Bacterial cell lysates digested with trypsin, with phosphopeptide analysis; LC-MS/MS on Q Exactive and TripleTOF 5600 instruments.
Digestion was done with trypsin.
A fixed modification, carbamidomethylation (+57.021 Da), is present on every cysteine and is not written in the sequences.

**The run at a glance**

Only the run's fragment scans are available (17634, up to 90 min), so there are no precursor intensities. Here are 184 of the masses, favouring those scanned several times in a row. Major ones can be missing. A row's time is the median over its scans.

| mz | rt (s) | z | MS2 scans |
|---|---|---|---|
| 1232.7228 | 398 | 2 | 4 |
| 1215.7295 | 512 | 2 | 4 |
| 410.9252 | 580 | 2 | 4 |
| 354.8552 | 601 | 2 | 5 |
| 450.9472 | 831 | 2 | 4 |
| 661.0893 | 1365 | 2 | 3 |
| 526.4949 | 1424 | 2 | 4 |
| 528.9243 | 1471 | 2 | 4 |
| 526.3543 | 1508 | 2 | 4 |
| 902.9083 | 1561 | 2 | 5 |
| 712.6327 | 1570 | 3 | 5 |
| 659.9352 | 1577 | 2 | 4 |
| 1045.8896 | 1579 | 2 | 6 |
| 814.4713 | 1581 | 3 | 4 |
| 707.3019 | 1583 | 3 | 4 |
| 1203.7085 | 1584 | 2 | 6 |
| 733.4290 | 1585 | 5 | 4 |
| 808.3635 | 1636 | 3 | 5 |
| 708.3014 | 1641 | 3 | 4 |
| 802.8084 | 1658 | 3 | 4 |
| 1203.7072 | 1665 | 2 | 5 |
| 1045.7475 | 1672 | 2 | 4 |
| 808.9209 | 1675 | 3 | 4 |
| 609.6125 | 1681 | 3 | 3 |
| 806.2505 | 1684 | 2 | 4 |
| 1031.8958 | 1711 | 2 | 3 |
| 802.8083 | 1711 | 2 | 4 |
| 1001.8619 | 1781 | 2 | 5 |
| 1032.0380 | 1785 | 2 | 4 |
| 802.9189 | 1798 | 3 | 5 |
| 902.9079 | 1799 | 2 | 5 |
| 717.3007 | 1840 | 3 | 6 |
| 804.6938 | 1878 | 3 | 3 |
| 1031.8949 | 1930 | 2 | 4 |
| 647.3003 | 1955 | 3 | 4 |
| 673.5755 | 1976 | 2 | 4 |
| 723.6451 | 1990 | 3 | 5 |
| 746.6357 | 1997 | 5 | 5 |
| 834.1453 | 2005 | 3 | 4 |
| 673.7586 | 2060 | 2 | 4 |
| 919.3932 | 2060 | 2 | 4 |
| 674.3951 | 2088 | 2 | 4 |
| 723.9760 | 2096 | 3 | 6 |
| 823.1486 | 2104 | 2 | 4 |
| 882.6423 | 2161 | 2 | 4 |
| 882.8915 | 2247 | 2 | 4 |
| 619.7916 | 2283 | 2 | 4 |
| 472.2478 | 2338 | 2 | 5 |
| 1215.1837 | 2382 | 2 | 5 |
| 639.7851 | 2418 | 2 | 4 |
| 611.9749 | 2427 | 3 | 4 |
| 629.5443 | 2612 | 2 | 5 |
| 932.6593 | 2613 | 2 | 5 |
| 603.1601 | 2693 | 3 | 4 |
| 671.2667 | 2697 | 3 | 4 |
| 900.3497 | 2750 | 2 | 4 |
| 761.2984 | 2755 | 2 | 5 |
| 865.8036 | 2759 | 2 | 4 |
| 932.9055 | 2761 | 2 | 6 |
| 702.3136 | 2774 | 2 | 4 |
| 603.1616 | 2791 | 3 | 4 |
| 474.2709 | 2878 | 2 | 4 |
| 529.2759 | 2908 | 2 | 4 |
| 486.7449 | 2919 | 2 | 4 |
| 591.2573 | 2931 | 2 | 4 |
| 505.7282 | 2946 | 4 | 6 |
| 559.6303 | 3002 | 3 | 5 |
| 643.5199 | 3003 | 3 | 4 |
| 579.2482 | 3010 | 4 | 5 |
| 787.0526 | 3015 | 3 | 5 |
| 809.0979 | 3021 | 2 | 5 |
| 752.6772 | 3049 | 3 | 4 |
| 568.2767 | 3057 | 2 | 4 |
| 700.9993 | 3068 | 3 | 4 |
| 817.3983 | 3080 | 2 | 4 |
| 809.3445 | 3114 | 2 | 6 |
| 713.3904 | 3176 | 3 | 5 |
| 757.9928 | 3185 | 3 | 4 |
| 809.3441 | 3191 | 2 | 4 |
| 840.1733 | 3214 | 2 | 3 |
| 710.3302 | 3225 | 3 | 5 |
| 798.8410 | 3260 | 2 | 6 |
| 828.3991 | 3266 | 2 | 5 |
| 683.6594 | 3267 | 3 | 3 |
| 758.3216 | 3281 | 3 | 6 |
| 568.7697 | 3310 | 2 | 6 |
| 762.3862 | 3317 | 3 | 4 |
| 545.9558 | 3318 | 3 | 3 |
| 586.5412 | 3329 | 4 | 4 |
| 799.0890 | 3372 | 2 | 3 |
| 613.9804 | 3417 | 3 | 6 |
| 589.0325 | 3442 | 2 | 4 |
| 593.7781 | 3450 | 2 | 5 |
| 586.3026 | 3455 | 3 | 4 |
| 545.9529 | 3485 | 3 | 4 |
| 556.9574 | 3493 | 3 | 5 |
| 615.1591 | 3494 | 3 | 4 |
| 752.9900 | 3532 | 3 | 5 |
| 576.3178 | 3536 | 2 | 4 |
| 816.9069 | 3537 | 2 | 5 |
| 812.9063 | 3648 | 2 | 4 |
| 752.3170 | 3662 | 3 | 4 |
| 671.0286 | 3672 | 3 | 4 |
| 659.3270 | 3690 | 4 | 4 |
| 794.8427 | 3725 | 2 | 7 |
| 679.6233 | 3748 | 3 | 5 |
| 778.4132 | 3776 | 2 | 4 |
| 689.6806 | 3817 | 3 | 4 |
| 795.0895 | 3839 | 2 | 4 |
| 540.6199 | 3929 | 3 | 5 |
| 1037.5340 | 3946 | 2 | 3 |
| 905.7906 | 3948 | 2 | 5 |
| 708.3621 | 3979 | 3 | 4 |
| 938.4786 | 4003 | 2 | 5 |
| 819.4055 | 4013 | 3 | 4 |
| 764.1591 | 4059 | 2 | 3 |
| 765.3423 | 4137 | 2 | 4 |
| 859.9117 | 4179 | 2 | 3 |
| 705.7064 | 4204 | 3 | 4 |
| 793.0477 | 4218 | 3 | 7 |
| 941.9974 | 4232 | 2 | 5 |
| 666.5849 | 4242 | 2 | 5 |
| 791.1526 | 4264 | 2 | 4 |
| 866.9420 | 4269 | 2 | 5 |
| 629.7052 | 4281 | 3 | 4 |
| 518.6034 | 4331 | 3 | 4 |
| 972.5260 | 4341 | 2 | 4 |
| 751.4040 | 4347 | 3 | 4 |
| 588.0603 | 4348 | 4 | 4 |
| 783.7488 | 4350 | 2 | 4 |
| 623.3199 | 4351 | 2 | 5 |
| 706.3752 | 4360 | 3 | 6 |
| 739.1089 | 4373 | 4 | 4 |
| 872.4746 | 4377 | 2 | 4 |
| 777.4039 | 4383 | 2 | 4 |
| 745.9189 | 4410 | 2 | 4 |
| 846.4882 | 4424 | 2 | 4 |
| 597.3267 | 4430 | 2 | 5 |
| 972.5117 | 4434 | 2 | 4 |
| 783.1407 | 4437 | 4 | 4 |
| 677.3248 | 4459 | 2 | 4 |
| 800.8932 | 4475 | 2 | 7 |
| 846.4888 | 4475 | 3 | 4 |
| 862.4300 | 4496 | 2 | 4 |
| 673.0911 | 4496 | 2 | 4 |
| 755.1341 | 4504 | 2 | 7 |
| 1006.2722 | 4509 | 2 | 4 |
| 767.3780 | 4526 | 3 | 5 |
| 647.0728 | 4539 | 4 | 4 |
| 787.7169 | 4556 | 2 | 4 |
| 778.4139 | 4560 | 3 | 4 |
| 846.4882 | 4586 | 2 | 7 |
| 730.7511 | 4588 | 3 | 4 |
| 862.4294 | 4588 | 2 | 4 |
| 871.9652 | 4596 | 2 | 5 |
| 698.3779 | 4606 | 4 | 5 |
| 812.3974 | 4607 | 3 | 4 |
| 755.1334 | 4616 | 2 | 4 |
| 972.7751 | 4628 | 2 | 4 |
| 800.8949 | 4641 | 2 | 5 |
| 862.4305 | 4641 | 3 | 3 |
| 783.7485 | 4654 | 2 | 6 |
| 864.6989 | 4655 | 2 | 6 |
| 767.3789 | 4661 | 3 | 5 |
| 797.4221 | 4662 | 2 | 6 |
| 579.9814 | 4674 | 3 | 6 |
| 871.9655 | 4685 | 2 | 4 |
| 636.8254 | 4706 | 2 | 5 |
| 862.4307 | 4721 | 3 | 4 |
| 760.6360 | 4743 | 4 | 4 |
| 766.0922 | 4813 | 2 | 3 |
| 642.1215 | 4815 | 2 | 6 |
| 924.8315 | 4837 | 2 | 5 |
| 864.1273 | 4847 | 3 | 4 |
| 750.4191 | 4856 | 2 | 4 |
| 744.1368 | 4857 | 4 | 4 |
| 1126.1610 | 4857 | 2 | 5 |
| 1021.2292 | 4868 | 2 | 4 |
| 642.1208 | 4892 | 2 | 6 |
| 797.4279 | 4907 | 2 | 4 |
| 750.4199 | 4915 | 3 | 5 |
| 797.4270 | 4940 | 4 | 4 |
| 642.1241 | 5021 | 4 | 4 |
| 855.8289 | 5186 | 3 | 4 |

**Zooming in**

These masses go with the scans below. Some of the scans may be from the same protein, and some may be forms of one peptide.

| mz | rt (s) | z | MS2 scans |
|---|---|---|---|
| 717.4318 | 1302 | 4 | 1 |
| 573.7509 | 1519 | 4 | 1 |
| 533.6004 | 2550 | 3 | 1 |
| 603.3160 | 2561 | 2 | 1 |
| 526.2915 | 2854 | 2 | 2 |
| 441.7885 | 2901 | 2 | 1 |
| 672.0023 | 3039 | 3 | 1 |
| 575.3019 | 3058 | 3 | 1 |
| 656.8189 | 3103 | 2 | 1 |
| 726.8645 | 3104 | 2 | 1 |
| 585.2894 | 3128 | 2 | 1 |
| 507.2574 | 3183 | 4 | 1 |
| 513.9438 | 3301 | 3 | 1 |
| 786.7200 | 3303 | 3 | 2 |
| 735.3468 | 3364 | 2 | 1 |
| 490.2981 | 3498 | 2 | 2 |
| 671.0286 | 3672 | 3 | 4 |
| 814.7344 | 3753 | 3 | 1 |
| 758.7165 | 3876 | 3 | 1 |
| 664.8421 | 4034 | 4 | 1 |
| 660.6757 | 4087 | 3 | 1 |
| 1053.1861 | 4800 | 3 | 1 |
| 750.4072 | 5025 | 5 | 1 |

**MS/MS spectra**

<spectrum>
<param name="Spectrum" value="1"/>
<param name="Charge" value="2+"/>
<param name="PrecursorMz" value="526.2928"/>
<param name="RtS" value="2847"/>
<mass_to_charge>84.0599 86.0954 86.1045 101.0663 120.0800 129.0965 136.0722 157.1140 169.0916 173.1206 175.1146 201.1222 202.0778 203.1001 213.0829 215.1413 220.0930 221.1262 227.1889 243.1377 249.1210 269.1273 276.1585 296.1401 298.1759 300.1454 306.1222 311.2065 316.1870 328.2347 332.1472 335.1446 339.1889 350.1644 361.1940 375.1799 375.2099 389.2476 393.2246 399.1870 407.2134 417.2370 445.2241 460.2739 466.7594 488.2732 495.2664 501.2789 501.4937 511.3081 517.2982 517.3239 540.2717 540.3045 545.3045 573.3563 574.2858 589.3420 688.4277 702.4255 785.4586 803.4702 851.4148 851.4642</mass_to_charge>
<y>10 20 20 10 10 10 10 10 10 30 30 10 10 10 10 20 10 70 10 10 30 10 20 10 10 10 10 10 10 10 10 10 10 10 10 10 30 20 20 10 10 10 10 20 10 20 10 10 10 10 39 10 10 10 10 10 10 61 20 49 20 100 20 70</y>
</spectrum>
What it could be:
1. TFTLTLAER, 90%
Source protein: Do family serine endopeptidase (RGC53_04820, A0AAP9ADB9)
Annotated peaks: 803.4702 y7 | 221.1262 a2 | 589.3420 y5 | 702.4255 y6 | 249.1210 b2 | 86.0954 Imm-L/I | 393.2246 y7-18^2 | 488.2732 y4 | 785.4586 y7-18 | 120.0800 Imm-F | 298.1759 internal-TLT-18 | 316.1870 internal-TLT | 350.1644 b3 | 466.7594 y8-18^2

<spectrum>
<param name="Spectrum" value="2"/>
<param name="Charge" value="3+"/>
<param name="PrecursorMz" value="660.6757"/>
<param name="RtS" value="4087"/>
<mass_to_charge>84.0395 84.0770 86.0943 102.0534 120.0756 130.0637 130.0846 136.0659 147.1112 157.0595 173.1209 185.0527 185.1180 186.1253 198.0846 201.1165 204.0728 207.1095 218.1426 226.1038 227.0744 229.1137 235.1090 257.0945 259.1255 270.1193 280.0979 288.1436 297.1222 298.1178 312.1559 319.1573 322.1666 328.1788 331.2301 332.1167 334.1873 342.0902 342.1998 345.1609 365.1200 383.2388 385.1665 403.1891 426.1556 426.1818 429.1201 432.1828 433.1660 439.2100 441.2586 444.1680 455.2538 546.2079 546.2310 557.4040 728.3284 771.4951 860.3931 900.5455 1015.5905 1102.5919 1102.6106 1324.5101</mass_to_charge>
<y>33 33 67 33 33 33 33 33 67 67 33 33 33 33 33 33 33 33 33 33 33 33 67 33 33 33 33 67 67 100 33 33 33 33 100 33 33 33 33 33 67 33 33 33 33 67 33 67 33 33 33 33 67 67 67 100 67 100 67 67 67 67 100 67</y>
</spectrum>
What it could be:
1. EWQSFSLSDEDVLILAK, 90%
Source protein: Phosphoenolpyruvate synthase (ppsA, Q9ZMV4)
Annotated peaks: 298.1178 b2-18 | 331.2301 y3 | 557.4040 y5 | 771.4951 y7 | 86.0943 Imm-L/I | 147.1112 y1 | 426.1818 b3-18 | 860.3931 b7-18 | 900.5455 y8 | 1102.5919 y10 | 1324.5101 b11 | 102.0534 a1 | 130.0846 y1-17

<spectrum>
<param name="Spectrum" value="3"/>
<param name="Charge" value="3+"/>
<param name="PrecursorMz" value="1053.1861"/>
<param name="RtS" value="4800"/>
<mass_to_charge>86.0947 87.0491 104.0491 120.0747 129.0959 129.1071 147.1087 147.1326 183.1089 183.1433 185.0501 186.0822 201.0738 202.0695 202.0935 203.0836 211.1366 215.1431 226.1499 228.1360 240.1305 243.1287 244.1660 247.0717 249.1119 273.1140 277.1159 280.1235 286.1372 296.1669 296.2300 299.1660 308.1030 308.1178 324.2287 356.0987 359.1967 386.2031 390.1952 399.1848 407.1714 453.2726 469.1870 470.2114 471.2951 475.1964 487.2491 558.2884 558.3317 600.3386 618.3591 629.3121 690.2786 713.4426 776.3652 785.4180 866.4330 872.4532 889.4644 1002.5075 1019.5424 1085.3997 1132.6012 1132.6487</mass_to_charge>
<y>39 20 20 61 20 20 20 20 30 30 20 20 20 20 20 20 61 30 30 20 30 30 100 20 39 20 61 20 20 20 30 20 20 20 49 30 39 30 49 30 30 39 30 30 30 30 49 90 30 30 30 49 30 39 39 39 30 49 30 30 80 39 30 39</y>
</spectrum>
What it could be:
1. FELPLIEVGDCFMDSSNAIFSNIAQDPK, 90%
Source protein: a variant or close relative of Aspartate--tRNA(Asp/Asn) ligase (aspS, Q9ZLL9)
Annotated peaks: 244.1660 y2 | 558.2884 y5 | 277.1159 b2 | 324.2287 internal-LPL | 390.1952 b3 | 487.2491 b4 | 872.4532 y8 | 86.0947 Imm-L/I | 359.1967 y3 | 453.2726 internal-ELPL | 785.4180 y7 | 386.2031 internal-SNAI | 600.3386 b5 | 1002.5075 y9-17 | 1132.6012 y10

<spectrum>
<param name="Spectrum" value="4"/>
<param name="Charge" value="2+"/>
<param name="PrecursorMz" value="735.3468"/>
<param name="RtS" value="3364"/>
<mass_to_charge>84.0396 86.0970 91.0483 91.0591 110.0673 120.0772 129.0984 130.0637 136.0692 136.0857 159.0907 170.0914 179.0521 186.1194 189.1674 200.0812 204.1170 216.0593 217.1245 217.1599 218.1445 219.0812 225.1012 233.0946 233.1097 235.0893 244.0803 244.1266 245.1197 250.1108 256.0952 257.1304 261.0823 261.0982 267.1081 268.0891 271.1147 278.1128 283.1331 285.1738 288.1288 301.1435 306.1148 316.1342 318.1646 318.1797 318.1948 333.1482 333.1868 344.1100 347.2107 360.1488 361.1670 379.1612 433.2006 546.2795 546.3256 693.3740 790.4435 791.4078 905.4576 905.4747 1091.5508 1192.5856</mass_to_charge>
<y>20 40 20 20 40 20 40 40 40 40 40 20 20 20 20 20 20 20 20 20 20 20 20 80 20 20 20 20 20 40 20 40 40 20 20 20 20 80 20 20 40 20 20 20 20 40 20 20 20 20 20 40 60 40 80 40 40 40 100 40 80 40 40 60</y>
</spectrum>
What it could be:
1. YNTWDPFLDNGK, 90%
Source protein: Outer membrane beta-barrel protein HofC (EC574_07940, A0A438TN65)
Annotated peaks: 278.1128 b2 | 433.2006 y4 | 1192.5856 y10 | 86.0970 Imm-L/I | 159.0907 Imm-W | 261.0823 b2-17 | 318.1797 y3 | 379.1612 b3 | 546.2795 y5

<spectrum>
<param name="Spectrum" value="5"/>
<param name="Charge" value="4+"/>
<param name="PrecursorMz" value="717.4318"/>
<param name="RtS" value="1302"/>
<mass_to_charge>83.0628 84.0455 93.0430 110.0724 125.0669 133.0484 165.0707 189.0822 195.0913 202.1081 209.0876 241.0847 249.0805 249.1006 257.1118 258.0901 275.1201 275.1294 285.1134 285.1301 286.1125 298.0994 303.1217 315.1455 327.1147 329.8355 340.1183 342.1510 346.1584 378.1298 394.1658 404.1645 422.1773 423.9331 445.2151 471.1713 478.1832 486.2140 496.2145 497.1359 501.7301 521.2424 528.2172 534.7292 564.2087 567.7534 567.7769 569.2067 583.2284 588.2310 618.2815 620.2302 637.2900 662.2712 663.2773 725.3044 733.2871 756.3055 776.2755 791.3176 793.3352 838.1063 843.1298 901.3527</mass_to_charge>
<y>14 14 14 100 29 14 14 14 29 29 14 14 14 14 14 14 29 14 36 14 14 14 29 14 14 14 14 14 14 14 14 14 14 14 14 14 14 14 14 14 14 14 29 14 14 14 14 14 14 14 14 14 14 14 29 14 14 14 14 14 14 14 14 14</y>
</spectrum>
What it could be: no confident match

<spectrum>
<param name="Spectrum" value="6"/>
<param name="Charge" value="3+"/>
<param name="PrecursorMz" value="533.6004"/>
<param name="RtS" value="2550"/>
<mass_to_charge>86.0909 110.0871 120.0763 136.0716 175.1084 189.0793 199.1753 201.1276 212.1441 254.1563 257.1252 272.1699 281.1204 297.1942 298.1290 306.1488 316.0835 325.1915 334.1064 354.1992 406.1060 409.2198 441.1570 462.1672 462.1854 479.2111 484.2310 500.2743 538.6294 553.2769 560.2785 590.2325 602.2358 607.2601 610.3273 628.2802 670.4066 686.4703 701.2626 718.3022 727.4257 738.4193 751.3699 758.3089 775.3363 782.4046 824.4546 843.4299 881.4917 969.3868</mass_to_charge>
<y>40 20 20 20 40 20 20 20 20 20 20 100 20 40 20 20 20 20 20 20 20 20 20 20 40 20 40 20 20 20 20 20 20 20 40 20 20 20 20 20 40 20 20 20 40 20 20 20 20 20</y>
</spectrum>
What it could be:
1. M(+15.99)WQQQGPGGIIDPR, 90%
Source protein: a variant or close relative of Outer membrane beta-barrel protein HofC (EC574_07940, A0A438TN65)
Annotated peaks: 272.1699 y2 | 462.1854 b3 | 500.2743 y4 | 590.2325 b4 | 701.2626 b5-17 | 718.3022 b5 | 824.4546 y8 | 881.4917 y9 | 969.3868 b9-17

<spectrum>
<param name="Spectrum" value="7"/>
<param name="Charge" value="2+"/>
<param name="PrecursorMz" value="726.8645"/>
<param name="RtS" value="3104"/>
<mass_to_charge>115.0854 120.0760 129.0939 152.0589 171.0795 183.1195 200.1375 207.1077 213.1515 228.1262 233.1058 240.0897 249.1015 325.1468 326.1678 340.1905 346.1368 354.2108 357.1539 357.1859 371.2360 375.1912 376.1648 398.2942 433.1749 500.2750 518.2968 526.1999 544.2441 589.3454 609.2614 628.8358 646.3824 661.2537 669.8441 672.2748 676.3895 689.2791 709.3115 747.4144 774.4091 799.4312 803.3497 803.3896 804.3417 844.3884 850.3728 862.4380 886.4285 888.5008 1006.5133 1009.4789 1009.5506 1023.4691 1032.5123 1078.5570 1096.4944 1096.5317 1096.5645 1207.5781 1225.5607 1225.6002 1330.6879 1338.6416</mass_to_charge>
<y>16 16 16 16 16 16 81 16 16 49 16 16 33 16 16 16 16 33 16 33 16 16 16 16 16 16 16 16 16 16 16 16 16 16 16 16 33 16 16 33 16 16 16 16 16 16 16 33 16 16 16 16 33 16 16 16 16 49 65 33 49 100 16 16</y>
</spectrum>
What it could be:
1. NIESFDASAFPVR, 99%
Source protein: 3-oxoacyl-[acyl-carrier-protein] synthase 2 (AM496_03535, A0ABD4B6A9)
Annotated peaks: 1225.6002 y11 | 200.1375 a2 | 1096.5317 y10 | 354.2108 y3-17 | 676.3895 y6 | 747.4144 y7 | 862.4380 y8 | 1207.5781 y11-18 | 371.2360 y3 | 589.3454 y5 | 669.8441 y12^2 | 689.2791 b6-17

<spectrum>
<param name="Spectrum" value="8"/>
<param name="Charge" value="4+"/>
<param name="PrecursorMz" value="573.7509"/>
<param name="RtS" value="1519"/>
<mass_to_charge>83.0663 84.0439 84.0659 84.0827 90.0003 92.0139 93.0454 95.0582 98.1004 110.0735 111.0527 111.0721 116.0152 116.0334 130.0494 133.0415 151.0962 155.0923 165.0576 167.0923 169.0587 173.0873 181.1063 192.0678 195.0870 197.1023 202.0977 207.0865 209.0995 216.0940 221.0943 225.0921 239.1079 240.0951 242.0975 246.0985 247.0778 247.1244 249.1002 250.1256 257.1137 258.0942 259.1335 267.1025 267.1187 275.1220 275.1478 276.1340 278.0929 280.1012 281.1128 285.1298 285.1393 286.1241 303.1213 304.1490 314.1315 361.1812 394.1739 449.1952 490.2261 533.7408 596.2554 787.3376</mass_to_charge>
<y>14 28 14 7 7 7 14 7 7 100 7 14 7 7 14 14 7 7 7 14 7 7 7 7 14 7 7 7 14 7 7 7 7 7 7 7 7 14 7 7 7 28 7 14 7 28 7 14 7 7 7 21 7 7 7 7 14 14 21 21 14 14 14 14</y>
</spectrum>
What it could be: no reliable match

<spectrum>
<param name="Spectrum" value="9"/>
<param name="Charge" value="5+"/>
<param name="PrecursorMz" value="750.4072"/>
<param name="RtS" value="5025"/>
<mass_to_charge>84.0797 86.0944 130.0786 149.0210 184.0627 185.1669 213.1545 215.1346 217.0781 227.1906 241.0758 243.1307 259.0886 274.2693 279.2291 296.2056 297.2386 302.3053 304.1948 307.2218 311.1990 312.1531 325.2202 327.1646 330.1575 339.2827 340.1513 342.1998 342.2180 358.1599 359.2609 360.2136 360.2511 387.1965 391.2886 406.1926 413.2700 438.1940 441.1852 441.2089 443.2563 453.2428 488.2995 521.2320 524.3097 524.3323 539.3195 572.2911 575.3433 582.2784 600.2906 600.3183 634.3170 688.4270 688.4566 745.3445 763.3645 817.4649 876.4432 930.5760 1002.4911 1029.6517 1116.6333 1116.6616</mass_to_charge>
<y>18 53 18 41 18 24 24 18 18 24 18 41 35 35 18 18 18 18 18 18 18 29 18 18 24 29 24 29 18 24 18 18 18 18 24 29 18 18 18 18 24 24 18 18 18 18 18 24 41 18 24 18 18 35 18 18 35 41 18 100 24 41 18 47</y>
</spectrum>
What it could be: unidentified

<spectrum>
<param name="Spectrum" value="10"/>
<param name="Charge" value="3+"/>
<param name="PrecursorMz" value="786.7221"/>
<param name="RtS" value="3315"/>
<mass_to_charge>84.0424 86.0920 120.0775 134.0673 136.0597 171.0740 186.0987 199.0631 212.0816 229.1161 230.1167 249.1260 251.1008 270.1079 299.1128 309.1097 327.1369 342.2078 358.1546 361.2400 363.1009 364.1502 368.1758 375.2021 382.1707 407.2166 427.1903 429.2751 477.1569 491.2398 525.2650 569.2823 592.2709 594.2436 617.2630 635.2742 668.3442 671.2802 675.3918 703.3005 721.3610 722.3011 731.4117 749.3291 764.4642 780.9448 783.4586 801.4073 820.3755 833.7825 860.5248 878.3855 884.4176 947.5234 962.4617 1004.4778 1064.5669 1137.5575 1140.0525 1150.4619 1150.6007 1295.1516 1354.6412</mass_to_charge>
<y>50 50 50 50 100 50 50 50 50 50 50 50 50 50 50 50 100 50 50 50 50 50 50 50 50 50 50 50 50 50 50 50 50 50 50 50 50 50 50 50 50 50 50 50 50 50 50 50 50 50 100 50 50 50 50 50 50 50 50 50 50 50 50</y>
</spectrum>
What it could be:
1. VLEDISFEAEDYSGQNVTITK, 90%
Source protein: ATP-dependent protease ATPase subunit HslU (hslU, O25254)
Annotated peaks: 84.0424 Imm-E-18 | 120.0775 Imm-F | 342.2078 b3 | 361.2400 y3 | 675.3918 y6 | 947.5234 y9 | 1004.4778 b9 | 1354.6412 y12

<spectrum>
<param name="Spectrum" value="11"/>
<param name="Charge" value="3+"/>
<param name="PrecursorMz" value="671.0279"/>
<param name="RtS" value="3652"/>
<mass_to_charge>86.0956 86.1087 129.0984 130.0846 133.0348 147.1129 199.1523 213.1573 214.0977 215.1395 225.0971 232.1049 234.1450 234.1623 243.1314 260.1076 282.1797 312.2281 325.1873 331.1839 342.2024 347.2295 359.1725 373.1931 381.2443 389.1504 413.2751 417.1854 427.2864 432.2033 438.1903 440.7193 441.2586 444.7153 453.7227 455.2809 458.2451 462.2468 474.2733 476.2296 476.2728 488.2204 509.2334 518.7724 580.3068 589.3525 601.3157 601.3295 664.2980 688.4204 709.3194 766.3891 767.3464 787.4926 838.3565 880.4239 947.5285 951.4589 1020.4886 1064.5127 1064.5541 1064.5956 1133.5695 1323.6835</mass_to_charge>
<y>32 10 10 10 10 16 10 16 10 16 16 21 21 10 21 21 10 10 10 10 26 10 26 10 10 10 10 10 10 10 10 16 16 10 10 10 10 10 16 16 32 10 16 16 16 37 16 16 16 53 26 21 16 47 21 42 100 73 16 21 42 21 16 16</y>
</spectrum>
What it could be:
1. LEISHDANALCVVIEISK, 99%
Source protein: a variant or close relative of Inorganic pyrophosphatase (ppa, P56153)
Annotated peaks: 947.5285 y8 | 951.4589 b9 | 688.4204 y6 | 787.4926 y7 | 880.4239 b8 | 1064.5541 b10 | 589.3525 y5 | 86.0956 Imm-L/I | 476.2728 y4 | 342.2024 internal-VIE | 359.1725 internal-CVV | 234.1450 y2 | 243.1314 b2 | 260.1076 internal-CV | 147.1129 y1 | 215.1395 a2 | 225.0971 internal-SH | 440.7193 b8^2 | 474.2733 y8^2 | 476.2296 b9^2 | 580.3068 b5 | 130.0846 y1-17 | 312.2281 internal-VVI | 347.2295 y3 | 373.1931 internal-LCV | 432.2033 b8-17^2

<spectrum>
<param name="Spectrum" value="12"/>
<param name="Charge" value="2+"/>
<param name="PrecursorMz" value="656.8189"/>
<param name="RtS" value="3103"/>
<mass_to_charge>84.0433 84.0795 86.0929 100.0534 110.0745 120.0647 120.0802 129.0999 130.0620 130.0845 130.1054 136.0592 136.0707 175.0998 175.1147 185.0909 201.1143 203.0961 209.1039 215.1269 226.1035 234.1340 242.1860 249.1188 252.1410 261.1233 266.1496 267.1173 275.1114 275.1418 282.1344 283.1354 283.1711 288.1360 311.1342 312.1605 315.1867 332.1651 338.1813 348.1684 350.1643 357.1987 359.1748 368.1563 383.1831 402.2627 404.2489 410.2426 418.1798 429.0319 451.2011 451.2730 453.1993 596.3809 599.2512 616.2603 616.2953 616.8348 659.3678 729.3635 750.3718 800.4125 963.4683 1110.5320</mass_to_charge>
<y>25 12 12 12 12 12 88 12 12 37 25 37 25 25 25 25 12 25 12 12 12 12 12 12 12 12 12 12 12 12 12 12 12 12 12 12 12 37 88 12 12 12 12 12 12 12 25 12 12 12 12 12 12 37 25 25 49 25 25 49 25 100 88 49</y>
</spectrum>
What it could be:
1. TTFYALYDYR, 98%
Source protein: Outer membrane beta-barrel protein HofC (EC574_07940, A0A438TN65)
Annotated peaks: 120.0802 Imm-F | 338.1813 y2 | 963.4683 y7 | 729.3635 y5 | 1110.5320 y8 | 332.1651 b3-18 | 185.0909 b2-18 | 599.2512 y4-17 | 616.2603 y4 | 350.1643 b3

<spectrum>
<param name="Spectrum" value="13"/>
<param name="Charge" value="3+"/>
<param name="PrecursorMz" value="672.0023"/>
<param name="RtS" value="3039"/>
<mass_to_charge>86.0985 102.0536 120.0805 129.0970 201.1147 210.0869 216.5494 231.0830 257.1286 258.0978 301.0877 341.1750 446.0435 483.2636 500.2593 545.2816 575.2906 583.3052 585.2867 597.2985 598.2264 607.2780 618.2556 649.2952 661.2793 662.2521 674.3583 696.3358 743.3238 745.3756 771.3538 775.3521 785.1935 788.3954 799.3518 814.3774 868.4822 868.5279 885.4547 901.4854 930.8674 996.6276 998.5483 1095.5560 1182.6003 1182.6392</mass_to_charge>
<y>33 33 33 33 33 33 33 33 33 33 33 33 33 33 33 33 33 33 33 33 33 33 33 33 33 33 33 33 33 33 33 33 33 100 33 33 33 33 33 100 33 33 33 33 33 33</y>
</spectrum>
What it could be:
1. ASCLLTDAPSPINEEQLR, 90%
Source protein: Aspartate--tRNA(Asp/Asn) ligase (aspS, Q9ZLL9)
Annotated peaks: 788.3954 y6 | 901.4854 y7 | 86.0985 Imm-L/I | 545.2816 b5 | 583.3052 y10-17^2 | 674.3583 y5 | 771.3538 y6-17 | 814.3774 b8-18 | 998.5483 y8 | 1182.6003 y10

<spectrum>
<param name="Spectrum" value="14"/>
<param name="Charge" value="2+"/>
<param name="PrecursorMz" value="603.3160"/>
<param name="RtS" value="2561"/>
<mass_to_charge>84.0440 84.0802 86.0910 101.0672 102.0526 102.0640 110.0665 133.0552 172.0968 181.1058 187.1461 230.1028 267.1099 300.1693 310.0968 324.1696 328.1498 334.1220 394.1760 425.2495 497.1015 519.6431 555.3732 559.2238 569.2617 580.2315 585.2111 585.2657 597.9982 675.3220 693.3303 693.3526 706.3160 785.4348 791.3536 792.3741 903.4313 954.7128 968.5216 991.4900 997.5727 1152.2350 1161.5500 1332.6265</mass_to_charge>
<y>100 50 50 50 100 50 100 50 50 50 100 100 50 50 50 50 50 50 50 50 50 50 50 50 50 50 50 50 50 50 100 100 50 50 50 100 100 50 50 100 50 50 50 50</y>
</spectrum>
What it could be:
1. TIAQVIADCSK, 90%
Source protein: a variant or close relative of Elongation factor Ts (tsf, P55975)
Annotated peaks: 84.0440 Imm-Q-17 | 187.1461 a2 | 693.3303 y6 | 903.4313 y8-17 | 991.4900 y9 | 84.0802 Imm-K-17 | 394.1760 y3 | 580.2315 y5 | 675.3220 y6-18

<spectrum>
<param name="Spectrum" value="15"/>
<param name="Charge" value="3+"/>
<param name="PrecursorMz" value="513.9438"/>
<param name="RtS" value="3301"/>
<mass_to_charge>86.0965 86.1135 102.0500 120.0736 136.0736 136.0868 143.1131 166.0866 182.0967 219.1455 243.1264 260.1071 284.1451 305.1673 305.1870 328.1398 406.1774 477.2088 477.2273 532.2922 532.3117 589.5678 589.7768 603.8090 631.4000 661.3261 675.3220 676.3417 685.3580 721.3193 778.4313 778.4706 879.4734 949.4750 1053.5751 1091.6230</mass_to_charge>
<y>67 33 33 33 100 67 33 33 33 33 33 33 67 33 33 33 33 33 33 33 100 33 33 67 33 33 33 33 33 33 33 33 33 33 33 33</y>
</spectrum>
What it could be:
1. GIYPTETFVNLTGK, 90%
Source protein: Outer membrane beta-barrel protein HofC (EC574_07940, A0A438TN65)
Annotated peaks: 136.0736 Imm-Y | 532.3117 y5 | 86.0965 Imm-L/I | 305.1870 y3 | 661.3261 b6 | 676.3417 y12-18^2 | 685.3580 y12^2 | 778.4313 y7

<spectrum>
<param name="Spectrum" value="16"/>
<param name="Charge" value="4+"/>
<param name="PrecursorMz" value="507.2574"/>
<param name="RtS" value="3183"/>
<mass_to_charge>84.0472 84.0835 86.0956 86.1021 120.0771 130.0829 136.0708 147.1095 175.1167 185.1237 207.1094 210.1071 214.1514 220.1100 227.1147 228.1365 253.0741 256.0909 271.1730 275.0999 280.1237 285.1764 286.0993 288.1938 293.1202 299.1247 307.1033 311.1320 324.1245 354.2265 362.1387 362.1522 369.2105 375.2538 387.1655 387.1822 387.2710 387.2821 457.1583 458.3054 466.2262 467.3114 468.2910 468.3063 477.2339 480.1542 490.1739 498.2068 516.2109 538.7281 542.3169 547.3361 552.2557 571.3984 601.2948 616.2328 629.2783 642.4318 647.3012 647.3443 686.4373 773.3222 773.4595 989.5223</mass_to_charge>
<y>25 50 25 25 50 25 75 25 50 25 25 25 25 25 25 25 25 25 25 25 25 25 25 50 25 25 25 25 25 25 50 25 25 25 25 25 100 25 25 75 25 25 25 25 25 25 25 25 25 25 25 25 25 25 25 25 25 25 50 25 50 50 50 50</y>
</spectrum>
What it could be:
1. EYSATLVGTDSESDLAVIR, 90%
Source protein: Do family serine endopeptidase (RGC53_04820, A0AAP9ADB9)
Annotated peaks: 387.2710 y3 | 458.3054 y4 | 175.1167 y1 | 362.1387 b3-18 | 647.3012 b6-18 | 773.4595 y7 | 989.5223 y9 | 86.0956 Imm-L/I | 271.1730 y2-17 | 275.0999 b2-18 | 571.3984 y5

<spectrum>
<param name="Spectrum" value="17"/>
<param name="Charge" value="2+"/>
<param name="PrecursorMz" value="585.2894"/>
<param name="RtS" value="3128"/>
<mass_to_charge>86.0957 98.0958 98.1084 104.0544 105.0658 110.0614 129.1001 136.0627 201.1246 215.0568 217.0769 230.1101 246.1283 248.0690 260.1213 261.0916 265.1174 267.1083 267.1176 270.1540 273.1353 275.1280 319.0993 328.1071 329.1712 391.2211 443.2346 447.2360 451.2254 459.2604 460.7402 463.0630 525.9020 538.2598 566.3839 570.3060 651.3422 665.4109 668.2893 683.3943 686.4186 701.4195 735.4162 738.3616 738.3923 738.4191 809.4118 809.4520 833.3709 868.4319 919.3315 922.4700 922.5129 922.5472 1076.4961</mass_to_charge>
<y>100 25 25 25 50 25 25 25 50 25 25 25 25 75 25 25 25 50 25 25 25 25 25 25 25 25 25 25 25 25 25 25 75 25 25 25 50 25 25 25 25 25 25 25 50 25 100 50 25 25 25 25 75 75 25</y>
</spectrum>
What it could be:
1. SCLASLFTDR, 99%
Source protein: Phosphoenolpyruvate synthase (ppsA, Q9ZMV4)
Annotated peaks: 86.0957 Imm-L/I | 809.4118 y7 | 248.0690 b2 | 651.3422 y5 | 538.2598 y4

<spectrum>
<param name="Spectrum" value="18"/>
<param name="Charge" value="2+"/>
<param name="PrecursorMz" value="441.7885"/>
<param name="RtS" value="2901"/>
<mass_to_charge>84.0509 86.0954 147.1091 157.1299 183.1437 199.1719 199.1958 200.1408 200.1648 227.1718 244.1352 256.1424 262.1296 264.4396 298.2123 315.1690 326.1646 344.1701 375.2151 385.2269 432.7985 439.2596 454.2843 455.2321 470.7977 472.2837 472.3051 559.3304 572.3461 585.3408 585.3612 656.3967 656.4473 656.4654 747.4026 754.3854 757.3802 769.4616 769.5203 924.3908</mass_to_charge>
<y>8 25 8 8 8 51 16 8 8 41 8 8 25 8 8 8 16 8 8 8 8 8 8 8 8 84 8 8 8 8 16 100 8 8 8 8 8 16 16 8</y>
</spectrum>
What it could be:
1. LIALPIDK, 45%
2. LLALPIDK, 45%
The sequence fits with Ile and with Leu.
Source protein: Inorganic pyrophosphatase (ppa, P56153)
Annotated peaks, taking the likeliest candidate: 656.3967 y6 | 227.1718 b2 | 86.0954 Imm-L/I | 585.3612 y5 | 298.2123 b3

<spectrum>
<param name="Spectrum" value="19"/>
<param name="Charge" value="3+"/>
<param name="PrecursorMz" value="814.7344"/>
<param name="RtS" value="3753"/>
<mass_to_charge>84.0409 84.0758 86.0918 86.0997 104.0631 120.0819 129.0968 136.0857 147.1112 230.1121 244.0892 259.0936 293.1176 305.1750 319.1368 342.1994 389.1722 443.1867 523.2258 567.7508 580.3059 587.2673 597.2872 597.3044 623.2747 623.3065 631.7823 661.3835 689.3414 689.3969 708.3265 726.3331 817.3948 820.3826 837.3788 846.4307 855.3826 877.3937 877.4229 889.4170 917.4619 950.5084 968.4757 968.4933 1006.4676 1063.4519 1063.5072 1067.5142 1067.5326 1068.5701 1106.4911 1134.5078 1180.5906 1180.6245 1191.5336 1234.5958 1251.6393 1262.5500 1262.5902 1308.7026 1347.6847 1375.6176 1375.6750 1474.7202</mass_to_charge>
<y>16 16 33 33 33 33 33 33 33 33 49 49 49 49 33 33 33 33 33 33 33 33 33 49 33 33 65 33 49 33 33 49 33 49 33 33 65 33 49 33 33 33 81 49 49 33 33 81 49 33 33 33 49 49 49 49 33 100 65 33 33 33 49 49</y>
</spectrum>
What it could be:
1. DRNGFVMGEGAGALVLEEYESAK, 99%
Source protein: 3-oxoacyl-[acyl-carrier-protein] synthase 2 (AM496_03535, A0ABD4B6A9)
Annotated peaks: 1262.5500 b13 | 968.4757 y8 | 631.7823 b13^2 | 855.3826 y7 | 259.0936 internal-EE | 689.3414 b6 | 726.3331 y6 | 820.3826 b7 | 877.4229 y17^2 | 1067.5326 y9 | 1180.6245 y10 | 1191.5336 b12 | 1234.5958 y11-17 | 1474.7202 b15 | 120.0819 Imm-F | 147.1112 y1 | 523.2258 b10-18^2 | 567.7508 b11^2 | 587.2673 b12-18^2 | 597.2872 y5 | 623.2747 b13-17^2 | 708.3265 y6-18 | 837.3788 y7-18 | 877.3937 b8 | 1063.4519 b10 | 1134.5078 b11 | 1251.6393 y11 | 1375.6176 b14

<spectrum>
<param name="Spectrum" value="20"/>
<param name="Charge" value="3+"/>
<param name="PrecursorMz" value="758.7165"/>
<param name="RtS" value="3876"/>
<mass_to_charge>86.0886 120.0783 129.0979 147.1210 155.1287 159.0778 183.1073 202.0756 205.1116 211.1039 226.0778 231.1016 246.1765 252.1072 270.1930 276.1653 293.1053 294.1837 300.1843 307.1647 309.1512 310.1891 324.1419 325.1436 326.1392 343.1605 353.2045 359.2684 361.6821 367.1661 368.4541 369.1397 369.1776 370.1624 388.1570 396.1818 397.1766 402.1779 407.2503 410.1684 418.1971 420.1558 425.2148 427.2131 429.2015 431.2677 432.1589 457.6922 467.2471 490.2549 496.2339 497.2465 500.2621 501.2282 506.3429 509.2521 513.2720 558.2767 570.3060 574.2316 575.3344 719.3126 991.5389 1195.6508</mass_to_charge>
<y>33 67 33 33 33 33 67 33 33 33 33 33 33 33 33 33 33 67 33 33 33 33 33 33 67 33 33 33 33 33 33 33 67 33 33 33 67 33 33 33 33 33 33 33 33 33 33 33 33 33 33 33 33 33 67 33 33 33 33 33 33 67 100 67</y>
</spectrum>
What it could be:
1. QVDAVMSNSFGFGGTNGVVIFK, 90%
Source protein: 3-oxoacyl-[acyl-carrier-protein] synthase 2 (AM496_03535, A0ABD4B6A9)
Annotated peaks: 991.5389 y10 | 120.0783 Imm-F | 294.1837 y2 | 326.1392 b3-17 | 397.1766 b4-17 | 506.3429 y4 | 1195.6508 y12 | 211.1039 b2-17 | 343.1605 b3 | 396.1818 b4-18 | 420.1558 internal-MSNS | 496.2339 b5-17 | 513.2720 b5

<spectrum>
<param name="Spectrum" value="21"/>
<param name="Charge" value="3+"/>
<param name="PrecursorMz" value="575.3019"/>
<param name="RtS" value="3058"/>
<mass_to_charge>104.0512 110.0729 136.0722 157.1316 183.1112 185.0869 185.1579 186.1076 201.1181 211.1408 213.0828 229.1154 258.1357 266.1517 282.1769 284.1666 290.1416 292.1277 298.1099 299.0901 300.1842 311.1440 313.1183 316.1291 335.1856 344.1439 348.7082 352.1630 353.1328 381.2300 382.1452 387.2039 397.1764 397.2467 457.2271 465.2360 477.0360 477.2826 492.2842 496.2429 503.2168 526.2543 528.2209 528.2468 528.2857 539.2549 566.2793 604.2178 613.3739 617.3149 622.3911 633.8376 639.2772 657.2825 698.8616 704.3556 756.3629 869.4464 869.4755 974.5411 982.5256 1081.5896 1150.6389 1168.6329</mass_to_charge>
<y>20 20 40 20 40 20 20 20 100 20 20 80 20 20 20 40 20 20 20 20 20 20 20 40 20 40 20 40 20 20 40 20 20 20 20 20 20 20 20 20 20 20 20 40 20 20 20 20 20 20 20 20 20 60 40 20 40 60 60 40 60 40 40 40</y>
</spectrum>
What it could be:
1. DLVNNSVLLVEN(+0.98)EHK, 95%
Source protein: ATP-dependent protease ATPase subunit HslU (hslU, O25254)
Annotated peaks: 229.1154 b2 | 657.2825 y5 | 869.4464 y7 | 982.5256 y8 | 284.1666 y2 | 316.1291 internal-NNS | 528.2468 y4 | 698.8616 y12^2 | 756.3629 y6 | 1081.5896 y9 | 1150.6389 y10-18 | 1168.6329 y10 | 110.0729 Imm-H | 539.2549 b5-17 | 639.2772 y5-18

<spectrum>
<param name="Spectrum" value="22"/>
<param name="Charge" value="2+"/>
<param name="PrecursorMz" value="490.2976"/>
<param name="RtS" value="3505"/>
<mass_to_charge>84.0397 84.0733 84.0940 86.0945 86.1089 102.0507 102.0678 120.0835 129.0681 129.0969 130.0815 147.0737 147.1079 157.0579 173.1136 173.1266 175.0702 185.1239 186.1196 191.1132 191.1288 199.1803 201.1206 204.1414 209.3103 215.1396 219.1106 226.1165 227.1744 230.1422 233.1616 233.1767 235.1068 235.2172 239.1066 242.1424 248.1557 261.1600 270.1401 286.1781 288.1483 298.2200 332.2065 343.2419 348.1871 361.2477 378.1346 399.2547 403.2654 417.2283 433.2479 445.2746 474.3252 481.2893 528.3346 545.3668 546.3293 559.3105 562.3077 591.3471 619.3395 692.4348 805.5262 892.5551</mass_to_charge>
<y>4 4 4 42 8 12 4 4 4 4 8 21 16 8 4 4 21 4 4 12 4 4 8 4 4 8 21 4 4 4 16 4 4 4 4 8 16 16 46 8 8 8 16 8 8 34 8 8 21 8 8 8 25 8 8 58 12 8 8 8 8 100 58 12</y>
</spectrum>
What it could be:
1. SSLFAILTK, 99%
Source protein: Superoxide dismutase [Fe] (sodB, Q9ZKE6)
Annotated peaks: 692.4348 y6 | 545.3668 y5 | 805.5262 y7 | 270.1401 b3-18 | 86.0945 Imm-L/I | 361.2477 y3 | 474.3252 y4 | 147.0737 a2 | 175.0702 b2 | 403.2654 y7^2 | 248.1557 y2 | 261.1600 internal-LF | 892.5551 y8 | 157.0579 b2-18 | 215.1396 internal-LT | 481.2893 p-18^2 | 528.3346 y5-17 | 591.3471 a6 | 619.3395 b6 | 120.0835 Imm-F | 199.1803 internal-IL-28 | 227.1744 internal-IL

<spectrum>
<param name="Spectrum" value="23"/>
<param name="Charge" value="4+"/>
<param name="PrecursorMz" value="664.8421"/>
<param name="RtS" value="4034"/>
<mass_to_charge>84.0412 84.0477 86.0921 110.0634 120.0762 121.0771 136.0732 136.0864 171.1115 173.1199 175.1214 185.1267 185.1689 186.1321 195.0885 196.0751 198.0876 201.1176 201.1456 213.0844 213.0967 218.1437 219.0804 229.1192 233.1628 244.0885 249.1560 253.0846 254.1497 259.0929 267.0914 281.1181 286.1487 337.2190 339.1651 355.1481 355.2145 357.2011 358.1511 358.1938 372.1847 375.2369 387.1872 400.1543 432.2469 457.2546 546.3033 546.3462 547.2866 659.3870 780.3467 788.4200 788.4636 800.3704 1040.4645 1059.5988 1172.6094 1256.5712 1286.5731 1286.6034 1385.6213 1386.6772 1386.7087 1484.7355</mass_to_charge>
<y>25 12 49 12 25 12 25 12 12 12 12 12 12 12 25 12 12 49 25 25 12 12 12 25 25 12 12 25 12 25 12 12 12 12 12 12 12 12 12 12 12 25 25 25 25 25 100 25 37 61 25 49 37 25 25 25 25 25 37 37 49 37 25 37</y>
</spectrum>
What it could be:
1. DIEEIEAHAYDVVLN(+0.98)GVELGGGSIR, 55%
2. DLEEIEAHAYDVVLNGVELGGGSIR isolated at M+1, 15%
3. DLEEIEAHAYDVVLN(+0.98)GVELGGGSIR, 15%
Source protein: Aspartate--tRNA(Asp/Asn) ligase (aspS, Q9ZLL9)
Annotated peaks, taking the likeliest candidate: 546.3033 y6 | 659.3870 y7 | 788.4200 y8 | 1385.6213 b12 | 1286.5731 b11 | 136.0732 Imm-Y | 229.1192 b2 | 375.2369 y3 | 800.3704 b7 | 1172.6094 y12 | 175.1214 y1

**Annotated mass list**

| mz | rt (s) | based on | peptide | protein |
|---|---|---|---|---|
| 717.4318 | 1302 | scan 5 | unknown | - |
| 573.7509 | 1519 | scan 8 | unknown | - |
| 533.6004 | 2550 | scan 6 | M(+15.99)WQQQGPGGIIDPR | a variant or close relative of Outer membrane beta-barrel protein HofC (A0A438TN65) |
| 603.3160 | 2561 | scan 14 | TIAQVIADCSK | a variant or close relative of tsf |
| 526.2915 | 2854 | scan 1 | TFTLTLAER | Do family serine endopeptidase (A0AAP9ADB9) |
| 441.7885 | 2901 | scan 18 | LIALPIDK (I or L uncertain) | ppa |
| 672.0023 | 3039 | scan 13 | ASCLLTDAPSPINEEQLR | aspS |
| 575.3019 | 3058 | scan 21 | DLVNNSVLLVEN(+0.98)EHK | hslU |
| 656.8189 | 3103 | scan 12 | TTFYALYDYR | Outer membrane beta-barrel protein HofC (A0A438TN65) |
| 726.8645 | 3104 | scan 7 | NIESFDASAFPVR | 3-oxoacyl-[acyl-carrier-protein] synthase 2 (A0ABD4B6A9) |
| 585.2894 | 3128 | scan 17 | SCLASLFTDR | ppsA |
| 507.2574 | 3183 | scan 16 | EYSATLVGTDSESDLAVIR | Do family serine endopeptidase (A0AAP9ADB9) |
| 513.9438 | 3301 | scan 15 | GIYPTETFVNLTGK | Outer membrane beta-barrel protein HofC (A0A438TN65) |
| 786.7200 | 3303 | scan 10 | VLEDISFEAEDYSGQNVTITK | hslU |
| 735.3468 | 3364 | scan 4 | YNTWDPFLDNGK | Outer membrane beta-barrel protein HofC (A0A438TN65) |
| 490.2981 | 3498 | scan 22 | SSLFAILTK | sodB |
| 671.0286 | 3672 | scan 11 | LEISHDANALCVVIEISK | a variant or close relative of ppa |
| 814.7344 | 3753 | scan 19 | DRNGFVMGEGAGALVLEEYESAK | 3-oxoacyl-[acyl-carrier-protein] synthase 2 (A0ABD4B6A9) |
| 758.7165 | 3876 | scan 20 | QVDAVMSNSFGFGGTNGVVIFK | 3-oxoacyl-[acyl-carrier-protein] synthase 2 (A0ABD4B6A9) |
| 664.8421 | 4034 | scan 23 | DIEEIEAHAYDVVLN(+0.98)GVELGGGSIR (I or L uncertain) | aspS |
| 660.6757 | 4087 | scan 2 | EWQSFSLSDEDVLILAK | ppsA |
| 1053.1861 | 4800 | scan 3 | FELPLIEVGDCFMDSSNAIFSNIAQDPK | a variant or close relative of aspS |
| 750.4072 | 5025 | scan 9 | unknown | - |

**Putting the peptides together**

- Scans 1 and 16: 2 peptides of Do family serine endopeptidase (RGC53_04820, A0AAP9ADB9). These scans cover residues 135-153 and 359-367 of its 476 residues.
- Scans 2 and 17: 2 peptides of Phosphoenolpyruvate synthase (ppsA, Q9ZMV4). These scans cover residues 158-167 and 283-299 of its 812 residues.
- Scans 3, 13 and 23: 3 peptides of Aspartate--tRNA(Asp/Asn) ligase (aspS, Q9ZLL9) or of its close relatives.
- Scans 4, 6, 12 and 15: 4 peptides of Outer membrane beta-barrel protein HofC (EC574_07940, A0A438TN65) or of its close relatives.
- Scans 7, 19 and 20: 3 peptides of 3-oxoacyl-[acyl-carrier-protein] synthase 2 (AM496_03535, A0ABD4B6A9). These scans cover residues 35-47, 229-251 and 389-410 of its 412 residues.
- Scans 10 and 21: 2 peptides of ATP-dependent protease ATPase subunit HslU (hslU, O25254). These scans cover residues 104-118 and 402-422 of its 443 residues.
- Scans 11 and 18: 2 peptides of Inorganic pyrophosphatase (ppa, P56153) or of its close relatives.